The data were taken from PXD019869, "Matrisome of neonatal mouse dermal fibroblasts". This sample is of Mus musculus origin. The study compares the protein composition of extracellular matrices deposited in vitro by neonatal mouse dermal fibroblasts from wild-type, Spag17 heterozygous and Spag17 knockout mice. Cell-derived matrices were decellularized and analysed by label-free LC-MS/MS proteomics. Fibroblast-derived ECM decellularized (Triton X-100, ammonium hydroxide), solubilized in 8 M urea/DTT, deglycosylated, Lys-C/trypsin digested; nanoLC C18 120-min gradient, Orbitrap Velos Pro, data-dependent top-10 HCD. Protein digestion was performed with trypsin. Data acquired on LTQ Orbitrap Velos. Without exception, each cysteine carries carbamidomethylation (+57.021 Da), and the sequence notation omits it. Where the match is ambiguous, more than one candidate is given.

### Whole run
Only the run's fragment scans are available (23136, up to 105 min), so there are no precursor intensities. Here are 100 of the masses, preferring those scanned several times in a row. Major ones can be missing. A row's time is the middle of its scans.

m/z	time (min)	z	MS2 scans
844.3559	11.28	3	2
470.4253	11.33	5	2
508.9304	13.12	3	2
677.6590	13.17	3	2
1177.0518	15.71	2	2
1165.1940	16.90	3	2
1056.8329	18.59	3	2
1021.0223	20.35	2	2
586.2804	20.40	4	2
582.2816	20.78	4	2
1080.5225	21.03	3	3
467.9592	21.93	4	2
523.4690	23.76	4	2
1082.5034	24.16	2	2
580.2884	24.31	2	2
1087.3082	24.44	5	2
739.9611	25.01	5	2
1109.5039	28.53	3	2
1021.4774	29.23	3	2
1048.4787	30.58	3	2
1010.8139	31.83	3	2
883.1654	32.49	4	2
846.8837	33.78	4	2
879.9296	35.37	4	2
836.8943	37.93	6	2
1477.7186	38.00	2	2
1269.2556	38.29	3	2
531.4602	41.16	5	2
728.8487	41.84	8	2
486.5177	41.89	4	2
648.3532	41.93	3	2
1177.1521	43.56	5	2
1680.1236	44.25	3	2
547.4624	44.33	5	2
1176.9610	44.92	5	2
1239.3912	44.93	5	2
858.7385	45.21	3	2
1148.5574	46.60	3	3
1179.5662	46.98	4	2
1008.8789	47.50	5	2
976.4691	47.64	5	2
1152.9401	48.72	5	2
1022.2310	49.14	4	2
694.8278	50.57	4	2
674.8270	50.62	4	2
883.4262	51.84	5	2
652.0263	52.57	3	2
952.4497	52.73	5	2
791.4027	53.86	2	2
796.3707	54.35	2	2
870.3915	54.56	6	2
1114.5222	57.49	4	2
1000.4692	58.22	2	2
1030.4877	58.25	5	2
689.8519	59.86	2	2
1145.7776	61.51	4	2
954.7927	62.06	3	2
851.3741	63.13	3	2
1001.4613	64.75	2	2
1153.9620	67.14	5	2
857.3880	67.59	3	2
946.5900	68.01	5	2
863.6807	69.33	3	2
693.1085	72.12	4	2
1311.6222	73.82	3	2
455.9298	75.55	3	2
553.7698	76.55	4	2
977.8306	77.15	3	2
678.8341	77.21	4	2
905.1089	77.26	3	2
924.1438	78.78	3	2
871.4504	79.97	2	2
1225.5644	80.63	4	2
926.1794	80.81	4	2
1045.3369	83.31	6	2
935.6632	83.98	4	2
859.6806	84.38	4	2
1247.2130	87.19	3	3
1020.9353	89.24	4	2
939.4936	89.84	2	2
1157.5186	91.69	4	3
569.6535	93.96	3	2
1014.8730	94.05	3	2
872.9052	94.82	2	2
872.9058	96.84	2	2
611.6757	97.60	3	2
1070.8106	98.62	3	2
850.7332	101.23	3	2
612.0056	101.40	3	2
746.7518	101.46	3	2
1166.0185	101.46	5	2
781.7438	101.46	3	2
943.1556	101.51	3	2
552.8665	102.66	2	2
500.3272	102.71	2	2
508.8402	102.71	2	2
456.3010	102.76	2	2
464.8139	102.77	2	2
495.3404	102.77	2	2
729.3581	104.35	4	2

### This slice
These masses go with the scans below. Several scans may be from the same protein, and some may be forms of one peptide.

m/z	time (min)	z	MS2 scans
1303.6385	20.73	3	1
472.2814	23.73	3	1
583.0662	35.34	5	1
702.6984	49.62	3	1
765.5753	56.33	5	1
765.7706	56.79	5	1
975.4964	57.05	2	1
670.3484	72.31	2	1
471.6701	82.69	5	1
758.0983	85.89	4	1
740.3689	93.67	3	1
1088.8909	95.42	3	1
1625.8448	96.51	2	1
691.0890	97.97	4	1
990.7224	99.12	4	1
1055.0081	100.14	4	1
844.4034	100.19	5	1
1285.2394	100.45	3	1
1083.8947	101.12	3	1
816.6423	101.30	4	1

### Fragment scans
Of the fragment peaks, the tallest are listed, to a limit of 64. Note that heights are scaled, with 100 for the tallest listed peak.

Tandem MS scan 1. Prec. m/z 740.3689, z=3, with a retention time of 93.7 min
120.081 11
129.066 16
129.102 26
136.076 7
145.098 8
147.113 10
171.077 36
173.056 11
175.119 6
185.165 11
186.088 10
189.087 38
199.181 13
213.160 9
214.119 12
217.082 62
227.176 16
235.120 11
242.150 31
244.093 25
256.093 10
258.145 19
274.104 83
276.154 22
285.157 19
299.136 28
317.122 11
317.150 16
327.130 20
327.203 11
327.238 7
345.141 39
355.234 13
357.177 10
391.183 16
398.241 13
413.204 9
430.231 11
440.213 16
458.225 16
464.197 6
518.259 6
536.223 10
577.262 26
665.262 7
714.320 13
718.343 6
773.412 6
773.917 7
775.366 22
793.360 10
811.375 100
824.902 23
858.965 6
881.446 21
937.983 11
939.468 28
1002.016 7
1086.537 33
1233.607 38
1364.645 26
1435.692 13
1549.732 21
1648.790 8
Peak assignments: 147.113 is y1 | 276.154 is y2 | 391.183 is y3 | 577.262 is y4 | 714.320 is y5 | 811.375 is y6 | 939.468 is y7 | 1086.537 is y8 | 1233.607 is y9 | 1364.645 is y10 | 1435.692 is y11 | 718.343 is y11(2+) | 1549.732 is y12 | 775.366 is y12(2+) | 1648.790 is y13 | 824.902 is y13(2+) | 881.446 is y14(2+) | 937.983 is y15(2+) | 1002.016 is y17(2+) | 217.082 is b2 | 274.104 is b3 | 345.141 is b4 | 458.225 is b5 | 129.102 is y1-H2O | 258.145 is y2-H2O | 793.360 is y6-H2O | 256.093 is b3-H2O | 327.130 is b4-H2O | 440.213 is b5-H2O | 189.087 is a2 | 430.231 is a5 | 129.066 is internal-GA | 173.056 is internal-DG | 185.165 is internal-LV-CO | 186.088 is internal-NA | 199.181 is internal-LL-CO | 213.160 is internal-LV | 214.119 is internal-VN | 227.176 is internal-LL | 235.120 is internal-PH | 242.150 is internal-GAL | 244.093 is internal-DGA | 285.157 is internal-VNA | 327.203 is internal-LVN | 355.234 is internal-GALL | 357.177 is internal-DGAL | 398.241 is internal-LVNA | 464.197 is internal-NAMF | 536.223 is internal-PHWD | 120.081 is immonium F
Best match: TDGALLVNAMFFKPHWDEK
Posterior probability: 99%
Source protein: Serpin H1 (Serpinh1, P19324)

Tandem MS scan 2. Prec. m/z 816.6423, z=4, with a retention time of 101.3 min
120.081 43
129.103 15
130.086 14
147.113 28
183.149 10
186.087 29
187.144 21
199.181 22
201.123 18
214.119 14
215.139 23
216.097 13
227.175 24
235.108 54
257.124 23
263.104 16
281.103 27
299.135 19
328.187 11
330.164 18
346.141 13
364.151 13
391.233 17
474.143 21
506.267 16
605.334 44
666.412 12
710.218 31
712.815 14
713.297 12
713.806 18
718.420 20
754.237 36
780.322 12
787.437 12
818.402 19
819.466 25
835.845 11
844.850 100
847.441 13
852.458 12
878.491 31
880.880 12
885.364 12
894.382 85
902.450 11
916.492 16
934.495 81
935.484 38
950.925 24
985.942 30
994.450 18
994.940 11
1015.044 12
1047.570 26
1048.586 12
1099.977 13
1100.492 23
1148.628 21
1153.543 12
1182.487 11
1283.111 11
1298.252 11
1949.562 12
Peak assignments: 147.113 is y1 | 391.233 is y3 | 506.267 is y4 | 605.334 is y5 | 718.420 is y6 | 819.466 is y7 | 934.495 is y8 | 1047.570 is y9 | 1148.628 is y10 | 263.104 is b2 | 364.151 is b3 | 780.322 is b14(2+) | 844.850 is b15(2+) | 894.382 is b16(2+) | 950.925 is b17(2+) | 994.450 is b18(2+) | 129.103 is y1-H2O | 130.086 is y1-NH3 | 916.492 is y8-H2O | 346.141 is b3-H2O | 835.845 is b15-H2O(2+) | 985.942 is b18-NH3(2+) | 1099.977 is b20-H2O(2+) | 1100.492 is b20-NH3(2+) | 235.108 is a2 | 187.144 is internal-TI-CO | 201.123 is internal-IS | 215.139 is internal-TI | 216.097 is internal-SQ | 328.187 is internal-IVD | 330.164 is internal-TID | 120.081 is immonium F
Best match: N(+0.98)FTAADWGHSRDAEEVISQTIDTIVDMIK
Posterior probability: 98%
Source protein: Collagen alpha-1(VI) chain (Col6a1, Q04857)

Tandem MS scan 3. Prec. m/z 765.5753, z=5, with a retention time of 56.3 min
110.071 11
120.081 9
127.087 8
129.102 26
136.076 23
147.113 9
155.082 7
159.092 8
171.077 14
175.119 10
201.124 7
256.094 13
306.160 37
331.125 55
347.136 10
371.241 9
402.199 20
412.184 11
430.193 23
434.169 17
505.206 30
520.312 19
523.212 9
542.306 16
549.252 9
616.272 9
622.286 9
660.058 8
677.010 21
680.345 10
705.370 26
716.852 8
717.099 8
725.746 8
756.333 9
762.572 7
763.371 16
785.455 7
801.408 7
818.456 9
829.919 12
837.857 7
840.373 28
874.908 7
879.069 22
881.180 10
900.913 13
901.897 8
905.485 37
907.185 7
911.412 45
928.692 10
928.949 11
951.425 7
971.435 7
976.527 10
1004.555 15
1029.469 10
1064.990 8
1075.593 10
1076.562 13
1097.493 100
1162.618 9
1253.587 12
Peak assignments: 175.119 is y1 | 306.160 is y2 | 756.333 is y12(2+) | 837.857 is y13(2+) | 901.897 is y14(2+) | 951.425 is y15(2+) | 1029.469 is y17(2+) | 1064.990 is y18(2+) | 879.069 is y23(3+) | 201.124 is b2 | 110.071 is immonium H | 120.081 is immonium F | 136.076 is immonium Y
Best match: LSKDELVKFEPGQSHAGVVQYSHNQMQEHVDMR
Posterior probability: 90%
Source protein: Collagen alpha-1(VI) chain (Col6a1, Q04857)

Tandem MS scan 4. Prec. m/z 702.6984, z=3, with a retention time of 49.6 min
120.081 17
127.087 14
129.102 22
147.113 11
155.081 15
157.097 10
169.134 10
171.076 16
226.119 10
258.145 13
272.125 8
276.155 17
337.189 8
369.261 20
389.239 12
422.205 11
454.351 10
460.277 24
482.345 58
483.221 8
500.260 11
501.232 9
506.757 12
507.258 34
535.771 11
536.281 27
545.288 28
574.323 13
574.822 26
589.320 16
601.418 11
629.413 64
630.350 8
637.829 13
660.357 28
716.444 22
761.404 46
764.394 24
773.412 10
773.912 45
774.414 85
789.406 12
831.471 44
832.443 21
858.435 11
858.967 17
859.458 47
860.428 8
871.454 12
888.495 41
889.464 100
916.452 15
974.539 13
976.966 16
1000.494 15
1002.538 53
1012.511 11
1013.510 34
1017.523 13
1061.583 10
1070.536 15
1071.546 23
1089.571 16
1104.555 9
Peak assignments: 147.113 is y1 | 276.155 is y2 | 389.239 is y3 | 460.277 is y4 | 589.320 is y5 | 660.357 is y6 | 761.404 is y7 | 832.443 is y8 | 889.464 is y9 | 1017.523 is y10 | 1104.555 is y11 | 369.261 is b3 | 482.345 is b4 | 629.413 is b5 | 716.444 is b6 | 831.471 is b7 | 888.495 is b8 | 1002.538 is b9 | 1089.571 is b10 | 545.288 is b10(2+) | 637.829 is b12(2+) | 129.102 is y1-H2O | 258.145 is y2-H2O | 1000.494 is y10-NH3 | 500.260 is y10-H2O(2+) | 120.081 is b2-NH3(2+) | 536.281 is b10-H2O(2+) | 454.351 is a4 | 601.418 is a5 | 974.539 is a9 | 272.125 is internal-AEA
Best match: RVLLFSDGNSQGATAEAIEK
Posterior probability: 99%
Source protein: Collagen alpha-1(VI) chain (Col6a1, Q04857)

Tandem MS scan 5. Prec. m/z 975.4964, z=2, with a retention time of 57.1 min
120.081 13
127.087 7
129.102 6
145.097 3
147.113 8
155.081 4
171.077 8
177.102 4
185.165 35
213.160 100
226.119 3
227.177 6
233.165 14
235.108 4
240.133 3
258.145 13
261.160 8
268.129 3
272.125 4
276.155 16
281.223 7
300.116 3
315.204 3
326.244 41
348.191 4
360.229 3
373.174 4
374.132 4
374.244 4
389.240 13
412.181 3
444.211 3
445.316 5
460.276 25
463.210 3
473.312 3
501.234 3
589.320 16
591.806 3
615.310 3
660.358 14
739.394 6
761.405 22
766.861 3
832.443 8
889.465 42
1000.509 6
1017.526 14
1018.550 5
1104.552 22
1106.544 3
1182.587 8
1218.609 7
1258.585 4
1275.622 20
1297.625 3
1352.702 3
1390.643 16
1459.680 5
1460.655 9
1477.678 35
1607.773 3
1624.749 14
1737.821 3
Compared with scan 4, the neutral mass is about 156.10 Da lighter. The peaks in common include scan 4's y4, y5, y6, y7, y8, y9, y10 and y11. Shifted by that mass: scan 4's b3 to 213.160 (b2 here), b4 to 326.244 (b3 here), b5 to 473.312 (b4 here).
Peak assignments: 147.113 is y1 | 276.155 is y2 | 389.240 is y3 | 460.276 is y4 | 589.320 is y5 | 660.358 is y6 | 761.405 is y7 | 832.443 is y8 | 889.465 is y9 | 1017.526 is y10 | 1104.552 is y11 | 1218.609 is y12 | 1275.622 is y13 | 1390.643 is y14 | 1477.678 is y15 | 1624.749 is y16 | 1737.821 is y17 | 213.160 is b2 | 326.244 is b3 | 473.312 is b4 | 129.102 is y1-H2O | 258.145 is y2-H2O | 1258.585 is y13-NH3 | 1459.680 is y15-H2O | 1460.655 is y15-NH3 | 185.165 is a2 | 445.316 is a4 | 227.177 is internal-LL | 233.165 is internal-LF-CO | 235.108 is internal-FS | 261.160 is internal-LF | 272.125 is internal-AEA | 348.191 is internal-LFS | 373.174 is internal-ATAE | 374.132 is internal-SDGN | 374.244 is internal-LLF | 120.081 is immonium F
Best match: VLLFSDGNSQGATAEAIEK
Posterior probability: 99%
Source protein: Collagen alpha-1(VI) chain (Col6a1, Q04857)

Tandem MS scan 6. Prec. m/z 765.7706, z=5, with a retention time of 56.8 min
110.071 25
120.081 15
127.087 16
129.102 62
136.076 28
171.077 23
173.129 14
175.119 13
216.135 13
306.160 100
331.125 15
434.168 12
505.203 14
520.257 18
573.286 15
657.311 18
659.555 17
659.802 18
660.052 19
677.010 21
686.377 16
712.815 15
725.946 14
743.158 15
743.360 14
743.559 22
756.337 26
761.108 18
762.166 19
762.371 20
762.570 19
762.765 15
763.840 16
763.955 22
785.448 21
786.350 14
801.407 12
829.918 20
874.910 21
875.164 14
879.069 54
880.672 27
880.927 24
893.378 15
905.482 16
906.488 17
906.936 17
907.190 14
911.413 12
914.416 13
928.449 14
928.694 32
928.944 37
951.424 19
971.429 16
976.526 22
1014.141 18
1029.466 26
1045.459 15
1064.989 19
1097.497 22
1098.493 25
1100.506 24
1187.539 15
Peak assignments: 175.119 is y1 | 306.160 is y2 | 520.257 is y4 | 657.311 is y5 | 786.350 is y6 | 914.416 is y7 | 1045.459 is y8 | 712.815 is y11(2+) | 756.337 is y12(2+) | 951.424 is y15(2+) | 1029.466 is y17(2+) | 1064.989 is y18(2+) | 879.069 is y23(3+) | 573.286 is b5 | 686.377 is b6 | 785.448 is b7 | 893.378 is y14-NH3(2+) | 173.129 is a2 | 762.166 is precursor-NH3(5+) | 110.071 is immonium H | 120.081 is immonium F | 136.076 is immonium Y | 762.371 is precursor-NH3(5+) isotope | 762.570 is precursor-NH3(5+) 2nd isotope | 762.765 is precursor-NH3(5+) 3rd isotope
Best match: LSKDELVKFEPGQSHAGVVQYSHNQMQEHVDMR as its M+1 isotope
Posterior probability: 90%
Other possibilities: LSKDELVKFEPGQ(+0.98)SHAGVVQYSHNQMQEHVDMR [5%]
Deamidation and a 13C precursor both add about 1 Da.
Source protein: Collagen alpha-1(VI) chain (Col6a1, Q04857)

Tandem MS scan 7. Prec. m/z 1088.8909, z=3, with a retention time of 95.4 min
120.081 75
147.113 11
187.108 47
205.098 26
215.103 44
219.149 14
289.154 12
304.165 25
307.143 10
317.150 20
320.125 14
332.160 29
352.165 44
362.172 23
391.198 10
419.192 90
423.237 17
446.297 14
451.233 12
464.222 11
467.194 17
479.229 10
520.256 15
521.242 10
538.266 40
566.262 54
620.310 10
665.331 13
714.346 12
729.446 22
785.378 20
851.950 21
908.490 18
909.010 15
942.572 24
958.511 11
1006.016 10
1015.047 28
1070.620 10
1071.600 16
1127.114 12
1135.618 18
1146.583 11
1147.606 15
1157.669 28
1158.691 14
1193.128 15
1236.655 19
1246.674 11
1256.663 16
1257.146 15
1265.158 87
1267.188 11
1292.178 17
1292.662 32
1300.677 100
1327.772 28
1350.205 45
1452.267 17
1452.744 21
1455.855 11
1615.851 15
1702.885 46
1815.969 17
Peak assignments: 147.113 is y1 | 446.297 is y4 | 729.446 is y7 | 942.572 is y9 | 1070.620 is y10 | 1157.669 is y11 | 1327.772 is y13 | 1615.851 is y15 | 1702.885 is y16 | 851.950 is y16(2+) | 1815.969 is y17 | 908.490 is y17(2+) | 1015.047 is y19(2+) | 1071.600 is y20(2+) | 1135.618 is y21(2+) | 1193.128 is y22(2+) | 1236.655 is y23(2+) | 1265.158 is y24(2+) | 1300.677 is y25(2+) | 1350.205 is y26(2+) | 1452.267 is y28(2+) | 215.103 is b2 | 362.172 is b3 | 419.192 is b4 | 566.262 is b5 | 665.331 is b6 | 1127.114 is y21-NH3(2+) | 1292.178 is y25-NH3(2+) | 187.108 is a2 | 391.198 is a4 | 538.266 is a5 | 205.098 is internal-FG | 304.165 is internal-VFG | 352.165 is internal-FGF | 451.233 is internal-VFGF | 120.081 is immonium F
Best match: DVFGFVAGSDQLNVISCQGLSQGRP(+15.99)GISLVK
Posterior probability: 70%
Other possibilities: something else [30%]
Source protein: Collagen alpha-1(VI) chain (Col6a1, Q04857), if the peptide is right

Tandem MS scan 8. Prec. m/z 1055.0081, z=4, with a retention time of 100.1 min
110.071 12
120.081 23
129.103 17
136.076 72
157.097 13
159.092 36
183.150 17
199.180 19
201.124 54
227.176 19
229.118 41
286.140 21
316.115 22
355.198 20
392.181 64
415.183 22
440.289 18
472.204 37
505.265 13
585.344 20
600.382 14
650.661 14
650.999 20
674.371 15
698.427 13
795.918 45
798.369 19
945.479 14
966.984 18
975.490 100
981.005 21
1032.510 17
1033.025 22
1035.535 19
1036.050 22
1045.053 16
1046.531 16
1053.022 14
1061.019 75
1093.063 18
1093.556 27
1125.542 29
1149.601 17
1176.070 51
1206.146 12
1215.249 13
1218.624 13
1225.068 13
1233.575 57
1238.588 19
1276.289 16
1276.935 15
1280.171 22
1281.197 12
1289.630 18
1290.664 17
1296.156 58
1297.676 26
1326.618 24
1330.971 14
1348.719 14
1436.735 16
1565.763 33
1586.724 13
Peak assignments: 600.382 is y5 | 674.371 is y11(2+) | 795.918 is y13(2+) | 975.490 is y16(2+) | 650.661 is y16(3+) | 1032.510 is y17(2+) | 1061.019 is y18(2+) | 1125.542 is y19(2+) | 1176.070 is y20(2+) | 1233.575 is y21(2+) | 1326.618 is y22(2+) | 229.118 is b2 | 392.181 is b3 | 505.265 is b4 | 1046.531 is b9 | 1218.624 is b11 | 1565.763 is b14 | 129.103 is y1-H2O | 157.097 is y3-H2O(2+) | 966.984 is y16-NH3(2+) | 1225.068 is y21-NH3(2+) | 201.124 is a2 | 472.204 is internal-DQDI | 110.071 is immonium H | 120.081 is immonium F | 136.076 is immonium Y | 159.092 is immonium W | 650.999 is y16(3+) isotope
Best match: DLYLASVFHATAFEWDTEGNPFDQDIYGREELRSPK
Posterior probability: 90%
Source protein: Serpin H1 (Serpinh1, P19324)

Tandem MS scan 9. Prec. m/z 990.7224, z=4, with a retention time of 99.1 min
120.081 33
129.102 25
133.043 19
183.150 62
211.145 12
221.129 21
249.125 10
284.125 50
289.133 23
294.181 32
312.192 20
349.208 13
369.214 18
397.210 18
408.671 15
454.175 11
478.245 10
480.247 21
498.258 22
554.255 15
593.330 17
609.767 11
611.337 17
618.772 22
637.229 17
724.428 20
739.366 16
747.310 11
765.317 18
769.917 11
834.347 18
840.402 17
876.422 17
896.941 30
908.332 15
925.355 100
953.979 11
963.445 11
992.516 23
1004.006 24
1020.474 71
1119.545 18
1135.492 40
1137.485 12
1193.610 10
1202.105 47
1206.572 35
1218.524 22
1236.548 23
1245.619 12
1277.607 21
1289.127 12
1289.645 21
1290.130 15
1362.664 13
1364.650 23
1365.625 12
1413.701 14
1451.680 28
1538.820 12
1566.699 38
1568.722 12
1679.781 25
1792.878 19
Peak assignments: 349.208 is y3 | 478.245 is y4 | 739.366 is y6 | 876.422 is y7 | 963.445 is y8 | 1020.474 is y9 | 1119.545 is y10 | 1206.572 is y11 | 1277.607 is y12 | 1364.650 is y13 | 1451.680 is y14 | 1566.699 is y15 | 1679.781 is y16 | 840.402 is y16(2+) | 1792.878 is y17 | 896.941 is y17(2+) | 1004.006 is y19(2+) | 1202.105 is y23(2+) | 1245.619 is y24(2+) | 1289.127 is y25(2+) | 1362.664 is y26(2+) | 289.133 is b2 | 765.317 is b6 | 925.355 is b7 | 1135.492 is b9 | 1236.548 is b10 | 618.772 is b10(2+) | 129.102 is y1-H2O | 1193.610 is y23-NH3(2+) | 747.310 is b6-H2O | 908.332 is b7-NH3 | 454.175 is b7-H2O(2+) | 1218.524 is b10-H2O | 609.767 is b10-H2O(2+) | 183.150 is internal-PI-CO | 211.145 is internal-PI | 221.129 is internal-TF-CO | 249.125 is internal-TF | 284.125 is internal-PAD | 294.181 is internal-PIT-H2O | 312.192 is internal-PIT | 397.210 is internal-PADI | 498.258 is internal-PADIT | 611.337 is internal-PADITI | 637.229 is internal-PDYTC | 120.081 is immonium F | 133.043 is immonium C(cam)
Best match: KCPDYTCPITFSSPADITILLDSSASVGSHNFETTK
Posterior probability: 99%
Source protein: Collagen alpha-1(VI) chain (Col6a1, Q04857)

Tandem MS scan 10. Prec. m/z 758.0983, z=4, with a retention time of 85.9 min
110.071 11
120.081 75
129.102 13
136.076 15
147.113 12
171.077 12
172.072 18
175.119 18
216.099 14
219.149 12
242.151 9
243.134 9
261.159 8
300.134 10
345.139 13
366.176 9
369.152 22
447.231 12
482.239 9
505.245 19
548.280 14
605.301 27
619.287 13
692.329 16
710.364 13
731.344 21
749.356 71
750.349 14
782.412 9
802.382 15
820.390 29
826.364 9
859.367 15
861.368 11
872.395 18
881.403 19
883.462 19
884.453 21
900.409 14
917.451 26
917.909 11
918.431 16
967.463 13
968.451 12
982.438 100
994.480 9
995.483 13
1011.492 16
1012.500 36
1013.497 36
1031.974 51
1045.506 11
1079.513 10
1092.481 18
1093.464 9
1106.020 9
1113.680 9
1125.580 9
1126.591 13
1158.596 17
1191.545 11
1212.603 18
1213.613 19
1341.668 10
Peak assignments: 175.119 is y1 | 447.231 is y4 | 548.280 is y5 | 605.301 is y6 | 692.329 is y7 | 749.356 is y8 | 820.390 is y9 | 967.463 is y10 | 1079.513 is y20(2+) | 872.395 is b7 | 861.368 is b14(2+) | 917.909 is b15(2+) | 982.438 is b16(2+) | 1031.974 is b17(2+) | 731.344 is y8-H2O | 366.176 is y8-H2O(2+) | 802.382 is y9-H2O | 219.149 is a2 | 216.099 is internal-AGS | 243.134 is internal-EL | 110.071 is immonium H | 120.081 is immonium F | 136.076 is immonium Y
Best match: VFDMELHPSCRYDALEVFAGSGTSGQR
Posterior probability: 90%
Source protein: Procollagen C-endopeptidase enhancer 1 (Pcolce, Q61398)

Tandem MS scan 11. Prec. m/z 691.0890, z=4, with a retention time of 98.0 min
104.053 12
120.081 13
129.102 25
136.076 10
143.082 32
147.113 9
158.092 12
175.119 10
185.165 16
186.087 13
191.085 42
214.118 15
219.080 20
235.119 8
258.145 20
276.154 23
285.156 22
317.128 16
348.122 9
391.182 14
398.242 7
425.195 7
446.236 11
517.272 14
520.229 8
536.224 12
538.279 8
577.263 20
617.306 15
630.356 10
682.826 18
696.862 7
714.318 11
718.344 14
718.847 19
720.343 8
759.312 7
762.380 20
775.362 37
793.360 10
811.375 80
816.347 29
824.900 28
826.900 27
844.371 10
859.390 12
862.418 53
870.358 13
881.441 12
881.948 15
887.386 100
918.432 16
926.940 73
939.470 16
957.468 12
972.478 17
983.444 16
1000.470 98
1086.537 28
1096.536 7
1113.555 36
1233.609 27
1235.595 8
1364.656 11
Relative to scan 1, this peptide measures about 542.24 Da heavier. Shared peaks include that scan's y7, y8, y9, y10, y11(2+), y12(2+), y13(2+) and y14(2+). Moved by the same mass: that scan's b3 to 816.347 (b7 here), b4 to 887.386 (b8 here), b5 to 1000.470 (b9 here).
Peak assignments: 147.113 is y1 | 276.154 is y2 | 391.182 is y3 | 577.263 is y4 | 714.318 is y5 | 811.375 is y6 | 939.470 is y7 | 1086.537 is y8 | 1233.609 is y9 | 617.306 is y9(2+) | 1364.656 is y10 | 682.826 is y10(2+) | 718.344 is y11(2+) | 775.362 is y12(2+) | 824.900 is y13(2+) | 881.441 is y14(2+) | 816.347 is b7 | 887.386 is b8 | 1000.470 is b9 | 1113.555 is b10 | 129.102 is y1-H2O | 258.145 is y2-H2O | 793.360 is y6-H2O | 870.358 is b8-NH3 | 983.444 is b9-NH3 | 1096.536 is b10-NH3 | 859.390 is a8 | 972.478 is a9 | 158.092 is internal-NA-CO | 186.087 is internal-NA | 214.118 is internal-VN | 235.119 is internal-PH | 285.156 is internal-VNA | 317.128 is internal-NAM | 398.242 is internal-LVNA | 536.224 is internal-PHWD | 104.053 is immonium M | 120.081 is immonium F | 718.847 is y11(2+) isotope | 881.948 is y14(2+) isotope
Best match: (+43.01)-DVERTDGALLVNAMFFKPHWDEK
Posterior probability: 70%
Other possibilities: something else [30%]
Source protein: Serpin H1 (Serpinh1, P19324), if the peptide is right

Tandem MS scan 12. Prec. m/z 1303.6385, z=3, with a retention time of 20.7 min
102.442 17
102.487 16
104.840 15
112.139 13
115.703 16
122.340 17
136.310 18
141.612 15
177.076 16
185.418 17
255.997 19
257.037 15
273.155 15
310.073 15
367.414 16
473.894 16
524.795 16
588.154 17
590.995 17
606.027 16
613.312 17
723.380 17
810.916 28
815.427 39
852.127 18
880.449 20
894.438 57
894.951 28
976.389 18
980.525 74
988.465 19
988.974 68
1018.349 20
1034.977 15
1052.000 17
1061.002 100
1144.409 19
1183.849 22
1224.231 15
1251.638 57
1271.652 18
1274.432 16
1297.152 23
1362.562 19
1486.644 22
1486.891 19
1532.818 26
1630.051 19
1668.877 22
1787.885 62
Peak assignments: 1787.885 is b18 | 894.438 is b18(2+) | 1061.002 is b21(2+) | 1052.000 is b21-H2O(2+)
Best match: ALSMTHGSAKSPISNGTFGFEGHMRNDGHVYHTVHK as its M+1 isotope
Posterior probability: 20%
Other possibilities: ALSMTHGSAKSPISN(+0.98)GTFGFEGHMRNDGHVYHTVHK [10%]; something else [70%]
Deamidation and a 13C precursor both add about 1 Da.
Source protein: Sodium-dependent phosphate transporter 2 (Slc20a2, Q80UP8), if the peptide is right

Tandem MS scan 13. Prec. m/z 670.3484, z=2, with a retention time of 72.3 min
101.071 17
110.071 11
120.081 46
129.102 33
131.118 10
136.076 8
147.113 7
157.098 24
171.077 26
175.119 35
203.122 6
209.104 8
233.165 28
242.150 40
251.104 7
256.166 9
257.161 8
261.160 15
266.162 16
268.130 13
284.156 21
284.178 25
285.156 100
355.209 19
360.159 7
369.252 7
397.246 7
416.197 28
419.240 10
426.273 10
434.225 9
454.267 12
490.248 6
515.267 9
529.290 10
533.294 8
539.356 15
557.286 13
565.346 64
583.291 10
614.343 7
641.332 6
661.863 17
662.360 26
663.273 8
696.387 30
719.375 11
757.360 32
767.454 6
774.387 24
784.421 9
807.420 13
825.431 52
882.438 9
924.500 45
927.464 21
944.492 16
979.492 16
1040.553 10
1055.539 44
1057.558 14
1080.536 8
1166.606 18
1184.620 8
Peak assignments: 147.113 is y1 | 355.209 is y3 | 565.346 is y5 | 696.387 is y6 | 825.431 is y7 | 924.500 is y8 | 1055.539 is y9 | 157.098 is b1 | 285.156 is b2 | 416.197 is b3 | 515.267 is b4 | 266.162 is y2-H2O | 807.420 is y7-H2O | 268.130 is b2-NH3 | 129.102 is a1 | 257.161 is a2 | 209.104 is internal-AH | 360.159 is internal-MVE | 419.240 is internal-PLAH | 101.071 is immonium Q | 110.071 is immonium H
Best match: (+43.01)-LQMVEMPLAHK
Posterior probability: 85%
Other possibilities: something else [15%]
Source protein: Serpin H1 (Serpinh1, P19324)

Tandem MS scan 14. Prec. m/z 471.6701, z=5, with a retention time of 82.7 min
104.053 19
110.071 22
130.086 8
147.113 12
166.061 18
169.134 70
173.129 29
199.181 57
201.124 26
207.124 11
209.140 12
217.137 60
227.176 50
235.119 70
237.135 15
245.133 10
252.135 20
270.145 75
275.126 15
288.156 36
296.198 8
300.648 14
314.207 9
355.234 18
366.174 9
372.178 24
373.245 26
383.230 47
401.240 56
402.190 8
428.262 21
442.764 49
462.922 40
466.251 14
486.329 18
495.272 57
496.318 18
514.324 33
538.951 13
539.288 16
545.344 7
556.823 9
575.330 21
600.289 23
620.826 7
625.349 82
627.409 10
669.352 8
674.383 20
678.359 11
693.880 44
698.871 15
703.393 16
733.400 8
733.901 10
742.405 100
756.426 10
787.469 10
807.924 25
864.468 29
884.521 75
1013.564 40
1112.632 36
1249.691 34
Peak assignments: 147.113 is y1 | 545.344 is y4 | 674.383 is y5 | 787.469 is y6 | 884.521 is y7 | 442.764 is y7(2+) | 1013.564 is y8 | 1112.632 is y9 | 556.823 is y9(2+) | 1249.691 is y10 | 625.349 is y10(2+) | 693.880 is y11(2+) | 462.922 is y11(3+) | 742.405 is y12(2+) | 495.272 is y12(3+) | 807.924 is y13(2+) | 538.951 is y13(3+) | 864.468 is y14(2+) | 201.124 is b2 | 288.156 is b3 | 401.240 is b4 | 514.324 is b5 | 627.409 is b6 | 130.086 is y1-NH3 | 733.400 is y12-H2O(2+) | 270.145 is b3-H2O | 383.230 is b4-H2O | 496.318 is b5-H2O | 173.129 is a2 | 373.245 is a4 | 486.329 is a5 | 199.181 is internal-LI-CO | 207.124 is internal-PH-CO | 209.140 is internal-HV-CO | 217.137 is internal-LM-CO | 227.176 is internal-LI | 235.119 is internal-PH | 237.135 is internal-HV | 245.133 is internal-LM | 275.126 is internal-HH | 296.198 is internal-SLI-H2O | 314.207 is internal-SLI | 372.178 is internal-PHH | 600.289 is internal-PHHVE | 104.053 is immonium M | 110.071 is immonium H | 539.288 is y13(3+) isotope | 733.901 is y12-H2O(2+) isotope
Best match: LSSLIILMPHHVEPLERLEK
Posterior probability: 99%
Source protein: Serpin H1 (Serpinh1, P19324)

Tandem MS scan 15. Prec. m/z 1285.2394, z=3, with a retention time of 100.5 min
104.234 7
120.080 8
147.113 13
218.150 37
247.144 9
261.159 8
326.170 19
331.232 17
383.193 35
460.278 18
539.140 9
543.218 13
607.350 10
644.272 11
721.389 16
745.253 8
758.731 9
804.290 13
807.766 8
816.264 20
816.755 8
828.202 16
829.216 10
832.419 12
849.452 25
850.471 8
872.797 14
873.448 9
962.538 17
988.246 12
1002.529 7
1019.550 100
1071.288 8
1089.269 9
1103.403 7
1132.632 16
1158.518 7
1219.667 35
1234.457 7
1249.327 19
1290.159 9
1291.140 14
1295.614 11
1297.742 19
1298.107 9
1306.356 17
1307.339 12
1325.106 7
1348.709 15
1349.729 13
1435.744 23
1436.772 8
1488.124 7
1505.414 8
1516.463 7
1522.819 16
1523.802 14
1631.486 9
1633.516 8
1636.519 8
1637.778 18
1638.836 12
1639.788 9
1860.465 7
Peak assignments: 147.113 is y1 | 218.150 is y2 | 331.232 is y3 | 460.278 is y4 | 607.350 is y5 | 721.389 is y6 | 849.452 is y7 | 962.538 is y8 | 1019.550 is y9 | 1132.632 is y10 | 1219.667 is y11 | 1348.709 is y12 | 1435.744 is y13 | 1637.778 is y15 | 539.140 is b4 | 828.202 is b6 | 988.246 is b7 | 1249.327 is b9 | 1306.356 is b10 | 1516.463 is b12 | 1631.486 is b13 | 832.419 is y7-NH3 | 1002.529 is y9-NH3 | 1071.288 is b8-H2O | 247.144 is internal-FV | 261.159 is internal-LF | 326.170 is internal-PID | 383.193 is internal-GPID | 120.080 is immonium F
Best match: MCSCCECTCGPIDILFVLDSSESIGLQNFEIAK
Posterior probability: 99%
Source protein: Collagen alpha-1(VI) chain (Col6a1, Q04857)

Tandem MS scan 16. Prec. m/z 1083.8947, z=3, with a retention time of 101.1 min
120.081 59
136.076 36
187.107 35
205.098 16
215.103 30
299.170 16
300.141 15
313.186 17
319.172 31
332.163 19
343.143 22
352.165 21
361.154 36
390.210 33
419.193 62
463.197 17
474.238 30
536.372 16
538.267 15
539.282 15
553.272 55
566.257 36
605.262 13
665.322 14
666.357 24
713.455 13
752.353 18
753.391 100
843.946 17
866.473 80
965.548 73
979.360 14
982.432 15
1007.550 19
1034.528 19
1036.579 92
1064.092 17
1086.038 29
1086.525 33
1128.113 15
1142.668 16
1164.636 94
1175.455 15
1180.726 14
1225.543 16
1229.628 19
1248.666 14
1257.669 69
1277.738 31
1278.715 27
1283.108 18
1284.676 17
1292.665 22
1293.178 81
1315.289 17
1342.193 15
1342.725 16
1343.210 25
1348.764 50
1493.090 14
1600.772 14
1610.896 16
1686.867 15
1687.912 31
Peak assignments: 713.455 is y7 | 1142.668 is y11 | 1687.912 is y16 | 1007.550 is y19(2+) | 1064.092 is y20(2+) | 1128.113 is y21(2+) | 1257.669 is y24(2+) | 1293.178 is y25(2+) | 1342.725 is y26(2+) | 215.103 is b2 | 419.193 is b4 | 566.257 is b5 | 665.322 is b6 | 1248.666 is y24-H2O(2+) | 1284.676 is y25-NH3(2+) | 187.107 is a2 | 538.267 is a5 | 343.143 is internal-ISC-H2O | 352.165 is internal-FGF | 361.154 is internal-ISC | 120.081 is immonium F
Best match: DVFGFVAGSDQLNVISCQGLSQ(+0.98)GRPGISLVK
Posterior probability: 55%
Other possibilities: DVFGFVAGSDQLN(+0.98)VISCQGLSQGRPGISLVK [25%]; DVFGFVAGSDQLNVISCQ(+0.98)GLSQGRPGISLVK [5%]; something else [15%]
The doubt is over which residue is modified.
Source protein: Collagen alpha-1(VI) chain (Col6a1, Q04857)

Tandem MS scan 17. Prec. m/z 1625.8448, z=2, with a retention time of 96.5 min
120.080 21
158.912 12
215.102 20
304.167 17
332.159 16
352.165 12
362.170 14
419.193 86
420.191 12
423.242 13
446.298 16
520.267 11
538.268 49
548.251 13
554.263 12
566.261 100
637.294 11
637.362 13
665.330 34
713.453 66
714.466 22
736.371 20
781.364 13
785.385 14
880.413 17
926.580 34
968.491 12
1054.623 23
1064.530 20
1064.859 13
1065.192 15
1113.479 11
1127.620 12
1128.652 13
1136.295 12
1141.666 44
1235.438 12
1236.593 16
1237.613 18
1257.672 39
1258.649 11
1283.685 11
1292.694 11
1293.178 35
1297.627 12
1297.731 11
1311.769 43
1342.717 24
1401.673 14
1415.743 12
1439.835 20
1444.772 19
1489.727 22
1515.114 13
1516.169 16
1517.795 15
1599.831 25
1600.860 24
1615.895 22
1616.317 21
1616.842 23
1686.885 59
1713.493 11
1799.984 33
Peak assignments: 446.298 is y4 | 713.453 is y7 | 926.580 is y9 | 1054.623 is y10 | 1141.666 is y11 | 1311.769 is y13 | 1439.835 is y14 | 1686.885 is y16 | 1799.984 is y17 | 1127.620 is y21(2+) | 1292.694 is y25(2+) | 1415.743 is y27(2+) | 1517.795 is y29(2+) | 215.102 is b2 | 362.170 is b3 | 419.193 is b4 | 566.261 is b5 | 665.330 is b6 | 736.371 is b7 | 880.413 is b9 | 1236.593 is b12 | 1283.685 is y25-H2O(2+) | 548.251 is b5-H2O | 538.268 is a5 | 1616.317 is precursor-NH3(2+) | 304.167 is internal-VFG | 352.165 is internal-FGF | 120.080 is immonium F
Best match: DVFGFVAGSDQLNVISCQGLSQGRPGISLVK as its M+2 isotope
Posterior probability: 99%
Source protein: Collagen alpha-1(VI) chain (Col6a1, Q04857)

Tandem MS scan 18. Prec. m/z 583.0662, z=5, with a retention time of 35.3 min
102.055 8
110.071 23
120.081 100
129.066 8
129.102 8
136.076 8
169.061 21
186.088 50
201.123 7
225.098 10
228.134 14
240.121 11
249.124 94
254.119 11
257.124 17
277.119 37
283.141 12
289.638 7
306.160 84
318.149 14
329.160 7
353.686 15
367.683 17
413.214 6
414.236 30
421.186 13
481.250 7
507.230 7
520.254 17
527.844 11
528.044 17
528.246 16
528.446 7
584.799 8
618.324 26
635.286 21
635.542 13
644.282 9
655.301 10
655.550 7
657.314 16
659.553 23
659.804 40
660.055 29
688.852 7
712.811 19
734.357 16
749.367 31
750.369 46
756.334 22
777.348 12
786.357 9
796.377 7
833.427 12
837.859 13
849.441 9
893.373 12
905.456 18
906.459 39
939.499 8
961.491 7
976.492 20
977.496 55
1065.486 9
Relative to scan 3, the neutral mass is about 912.55 Da lighter. Shared peaks include scan 3's y2, y12(2+) and y13(2+).
Peak assignments: 306.160 is y2 | 421.186 is y3 | 520.254 is y4 | 657.314 is y5 | 329.160 is y5(2+) | 786.357 is y6 | 644.282 is y10(2+) | 712.811 is y11(2+) | 756.334 is y12(2+) | 837.859 is y13(2+) | 527.844 is y23(5+) | 277.119 is b2 | 249.124 is a2 | 228.134 is internal-AGV | 283.141 is internal-PGQ | 507.230 is internal-PGQSH | 102.055 is immonium E | 110.071 is immonium H | 120.081 is immonium F | 136.076 is immonium Y | 528.044 is y23(5+) isotope | 528.246 is y23(5+) 2nd isotope | 528.446 is y23(5+) 3rd isotope
Best match: FEPGQSHAGVVQYSHNQMQEHVDMR
Posterior probability: 90%
Source protein: Collagen alpha-1(VI) chain (Col6a1, Q04857)

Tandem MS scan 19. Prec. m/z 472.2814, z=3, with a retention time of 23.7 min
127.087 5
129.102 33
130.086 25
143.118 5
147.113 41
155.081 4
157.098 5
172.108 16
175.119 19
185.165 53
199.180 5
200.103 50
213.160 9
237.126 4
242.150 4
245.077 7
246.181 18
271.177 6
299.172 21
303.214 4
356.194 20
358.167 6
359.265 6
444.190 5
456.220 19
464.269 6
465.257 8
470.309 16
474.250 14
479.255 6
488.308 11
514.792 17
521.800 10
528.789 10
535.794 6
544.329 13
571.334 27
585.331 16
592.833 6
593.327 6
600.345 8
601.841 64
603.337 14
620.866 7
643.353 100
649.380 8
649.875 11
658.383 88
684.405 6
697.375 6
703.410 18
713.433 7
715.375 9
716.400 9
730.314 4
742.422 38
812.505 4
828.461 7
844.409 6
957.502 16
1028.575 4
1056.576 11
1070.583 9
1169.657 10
Peak assignments: 147.113 is y1 | 246.181 is y2 | 359.265 is y3 | 488.308 is y4 | 603.337 is y5 | 544.329 is y9(2+) | 601.841 is y10(2+) | 658.383 is y11(2+) | 213.160 is b2 | 684.405 is b6 | 812.505 is b7 | 464.269 is b8(2+) | 1056.576 is b9 | 528.789 is b9(2+) | 1169.657 is b10 | 585.331 is b10(2+) | 129.102 is y1-H2O | 130.086 is y1-NH3 | 592.833 is y10-H2O(2+) | 593.327 is y10-NH3(2+) | 649.380 is y11-H2O(2+) | 649.875 is y11-NH3(2+) | 185.165 is a2 | 1028.575 is a9 | 245.077 is internal-DE
Best match: VIDRLSKDELVK
Posterior probability: 99%
Source protein: Collagen alpha-1(VI) chain (Col6a1, Q04857)

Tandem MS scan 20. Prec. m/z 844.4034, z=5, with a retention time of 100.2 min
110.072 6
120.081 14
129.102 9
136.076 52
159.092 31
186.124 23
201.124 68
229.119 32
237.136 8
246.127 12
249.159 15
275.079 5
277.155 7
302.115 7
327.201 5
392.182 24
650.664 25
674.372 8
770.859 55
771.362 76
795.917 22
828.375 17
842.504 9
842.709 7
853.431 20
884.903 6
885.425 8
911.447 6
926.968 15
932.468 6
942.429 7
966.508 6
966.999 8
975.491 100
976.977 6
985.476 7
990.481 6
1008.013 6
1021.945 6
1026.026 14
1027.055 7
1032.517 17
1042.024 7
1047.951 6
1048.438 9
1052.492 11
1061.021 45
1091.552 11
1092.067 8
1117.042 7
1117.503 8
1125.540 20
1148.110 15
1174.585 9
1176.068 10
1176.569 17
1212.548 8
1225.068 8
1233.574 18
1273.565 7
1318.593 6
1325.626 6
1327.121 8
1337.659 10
Peak assignments: 674.372 is y11(2+) | 795.917 is y13(2+) | 853.431 is y14(2+) | 926.968 is y15(2+) | 975.491 is y16(2+) | 650.664 is y16(3+) | 1032.517 is y17(2+) | 1061.021 is y18(2+) | 1125.540 is y19(2+) | 1176.068 is y20(2+) | 1233.574 is y21(2+) | 229.119 is b2 | 392.182 is b3 | 129.102 is y1-H2O | 1117.042 is y19-NH3(2+) | 1225.068 is y21-NH3(2+) | 201.124 is a2 | 249.159 is internal-LY-CO | 277.155 is internal-LY | 302.115 is internal-WD | 110.072 is immonium H | 120.081 is immonium F | 136.076 is immonium Y | 159.092 is immonium W | 1176.569 is y20(2+) isotope
Best match: DLYLASVFHATAFEWDTEGNPFDQDIYGREELRSPK as its M+1 isotope
Posterior probability: 90%
Source protein: Serpin H1 (Serpinh1, P19324)

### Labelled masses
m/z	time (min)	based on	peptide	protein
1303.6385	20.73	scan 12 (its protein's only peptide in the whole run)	ALSMTHGSAKSPISNGTFGFEGHMRNDGHVYHTVHK as its M+1 isotope (only a guess)	Slc20a2, if the peptide is right (rests on one peptide)
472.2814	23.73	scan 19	VIDRLSKDELVK	Col6a1
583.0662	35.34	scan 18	FEPGQSHAGVVQYSHNQMQEHVDMR	Col6a1
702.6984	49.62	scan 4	RVLLFSDGNSQGATAEAIEK	Col6a1
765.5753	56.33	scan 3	LSKDELVKFEPGQSHAGVVQYSHNQMQEHVDMR	Col6a1
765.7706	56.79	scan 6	LSKDELVKFEPGQSHAGVVQYSHNQMQEHVDMR as its M+1 isotope	Col6a1
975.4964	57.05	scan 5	VLLFSDGNSQGATAEAIEK	Col6a1
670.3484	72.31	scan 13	(+43.01)-LQMVEMPLAHK	Serpinh1
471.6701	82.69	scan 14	LSSLIILMPHHVEPLERLEK	Serpinh1
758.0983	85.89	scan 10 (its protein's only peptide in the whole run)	VFDMELHPSCRYDALEVFAGSGTSGQR	Pcolce (rests on one peptide)
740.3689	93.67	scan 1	TDGALLVNAMFFKPHWDEK	Serpinh1
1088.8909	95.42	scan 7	DVFGFVAGSDQLNVISCQGLSQGRP(+15.99)GISLVK (uncertain)	Col6a1, if the peptide is right
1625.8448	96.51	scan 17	DVFGFVAGSDQLNVISCQGLSQGRPGISLVK as its M+2 isotope	Col6a1
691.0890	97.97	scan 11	(+43.01)-DVERTDGALLVNAMFFKPHWDEK (uncertain)	Serpinh1, if the peptide is right
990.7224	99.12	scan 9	KCPDYTCPITFSSPADITILLDSSASVGSHNFETTK	Col6a1
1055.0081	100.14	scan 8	DLYLASVFHATAFEWDTEGNPFDQDIYGREELRSPK	Serpinh1
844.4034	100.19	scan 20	DLYLASVFHATAFEWDTEGNPFDQDIYGREELRSPK as its M+1 isotope	Serpinh1
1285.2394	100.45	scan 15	MCSCCECTCGPIDILFVLDSSESIGLQNFEIAK	Col6a1
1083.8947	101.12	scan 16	DVFGFVAGSDQLNVISCQGLSQ(+0.98)GRPGISLVK (site uncertain)	Col6a1
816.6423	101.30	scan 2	N(+0.98)FTAADWGHSRDAEEVISQTIDTIVDMIK	Col6a1

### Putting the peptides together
- Scans 1, 8, 13, 14 and 20: 4 peptides of Serpin H1 (Serpinh1, P19324). These scans cover residues 194-212, 252-282 and 344-379 of its 417 residues. Scan 11 may belong here too.
- Scans 2, 3, 4, 5, 6, 9, 15, 16, 17, 18 and 19: 9 peptides of Collagen alpha-1(VI) chain (Col6a1, Q04857). These scans cover residues 211-239, 602-634, 640-676, 757-787, 811-846 and 935-954 of its 1025 residues. Scan 7 may belong here too.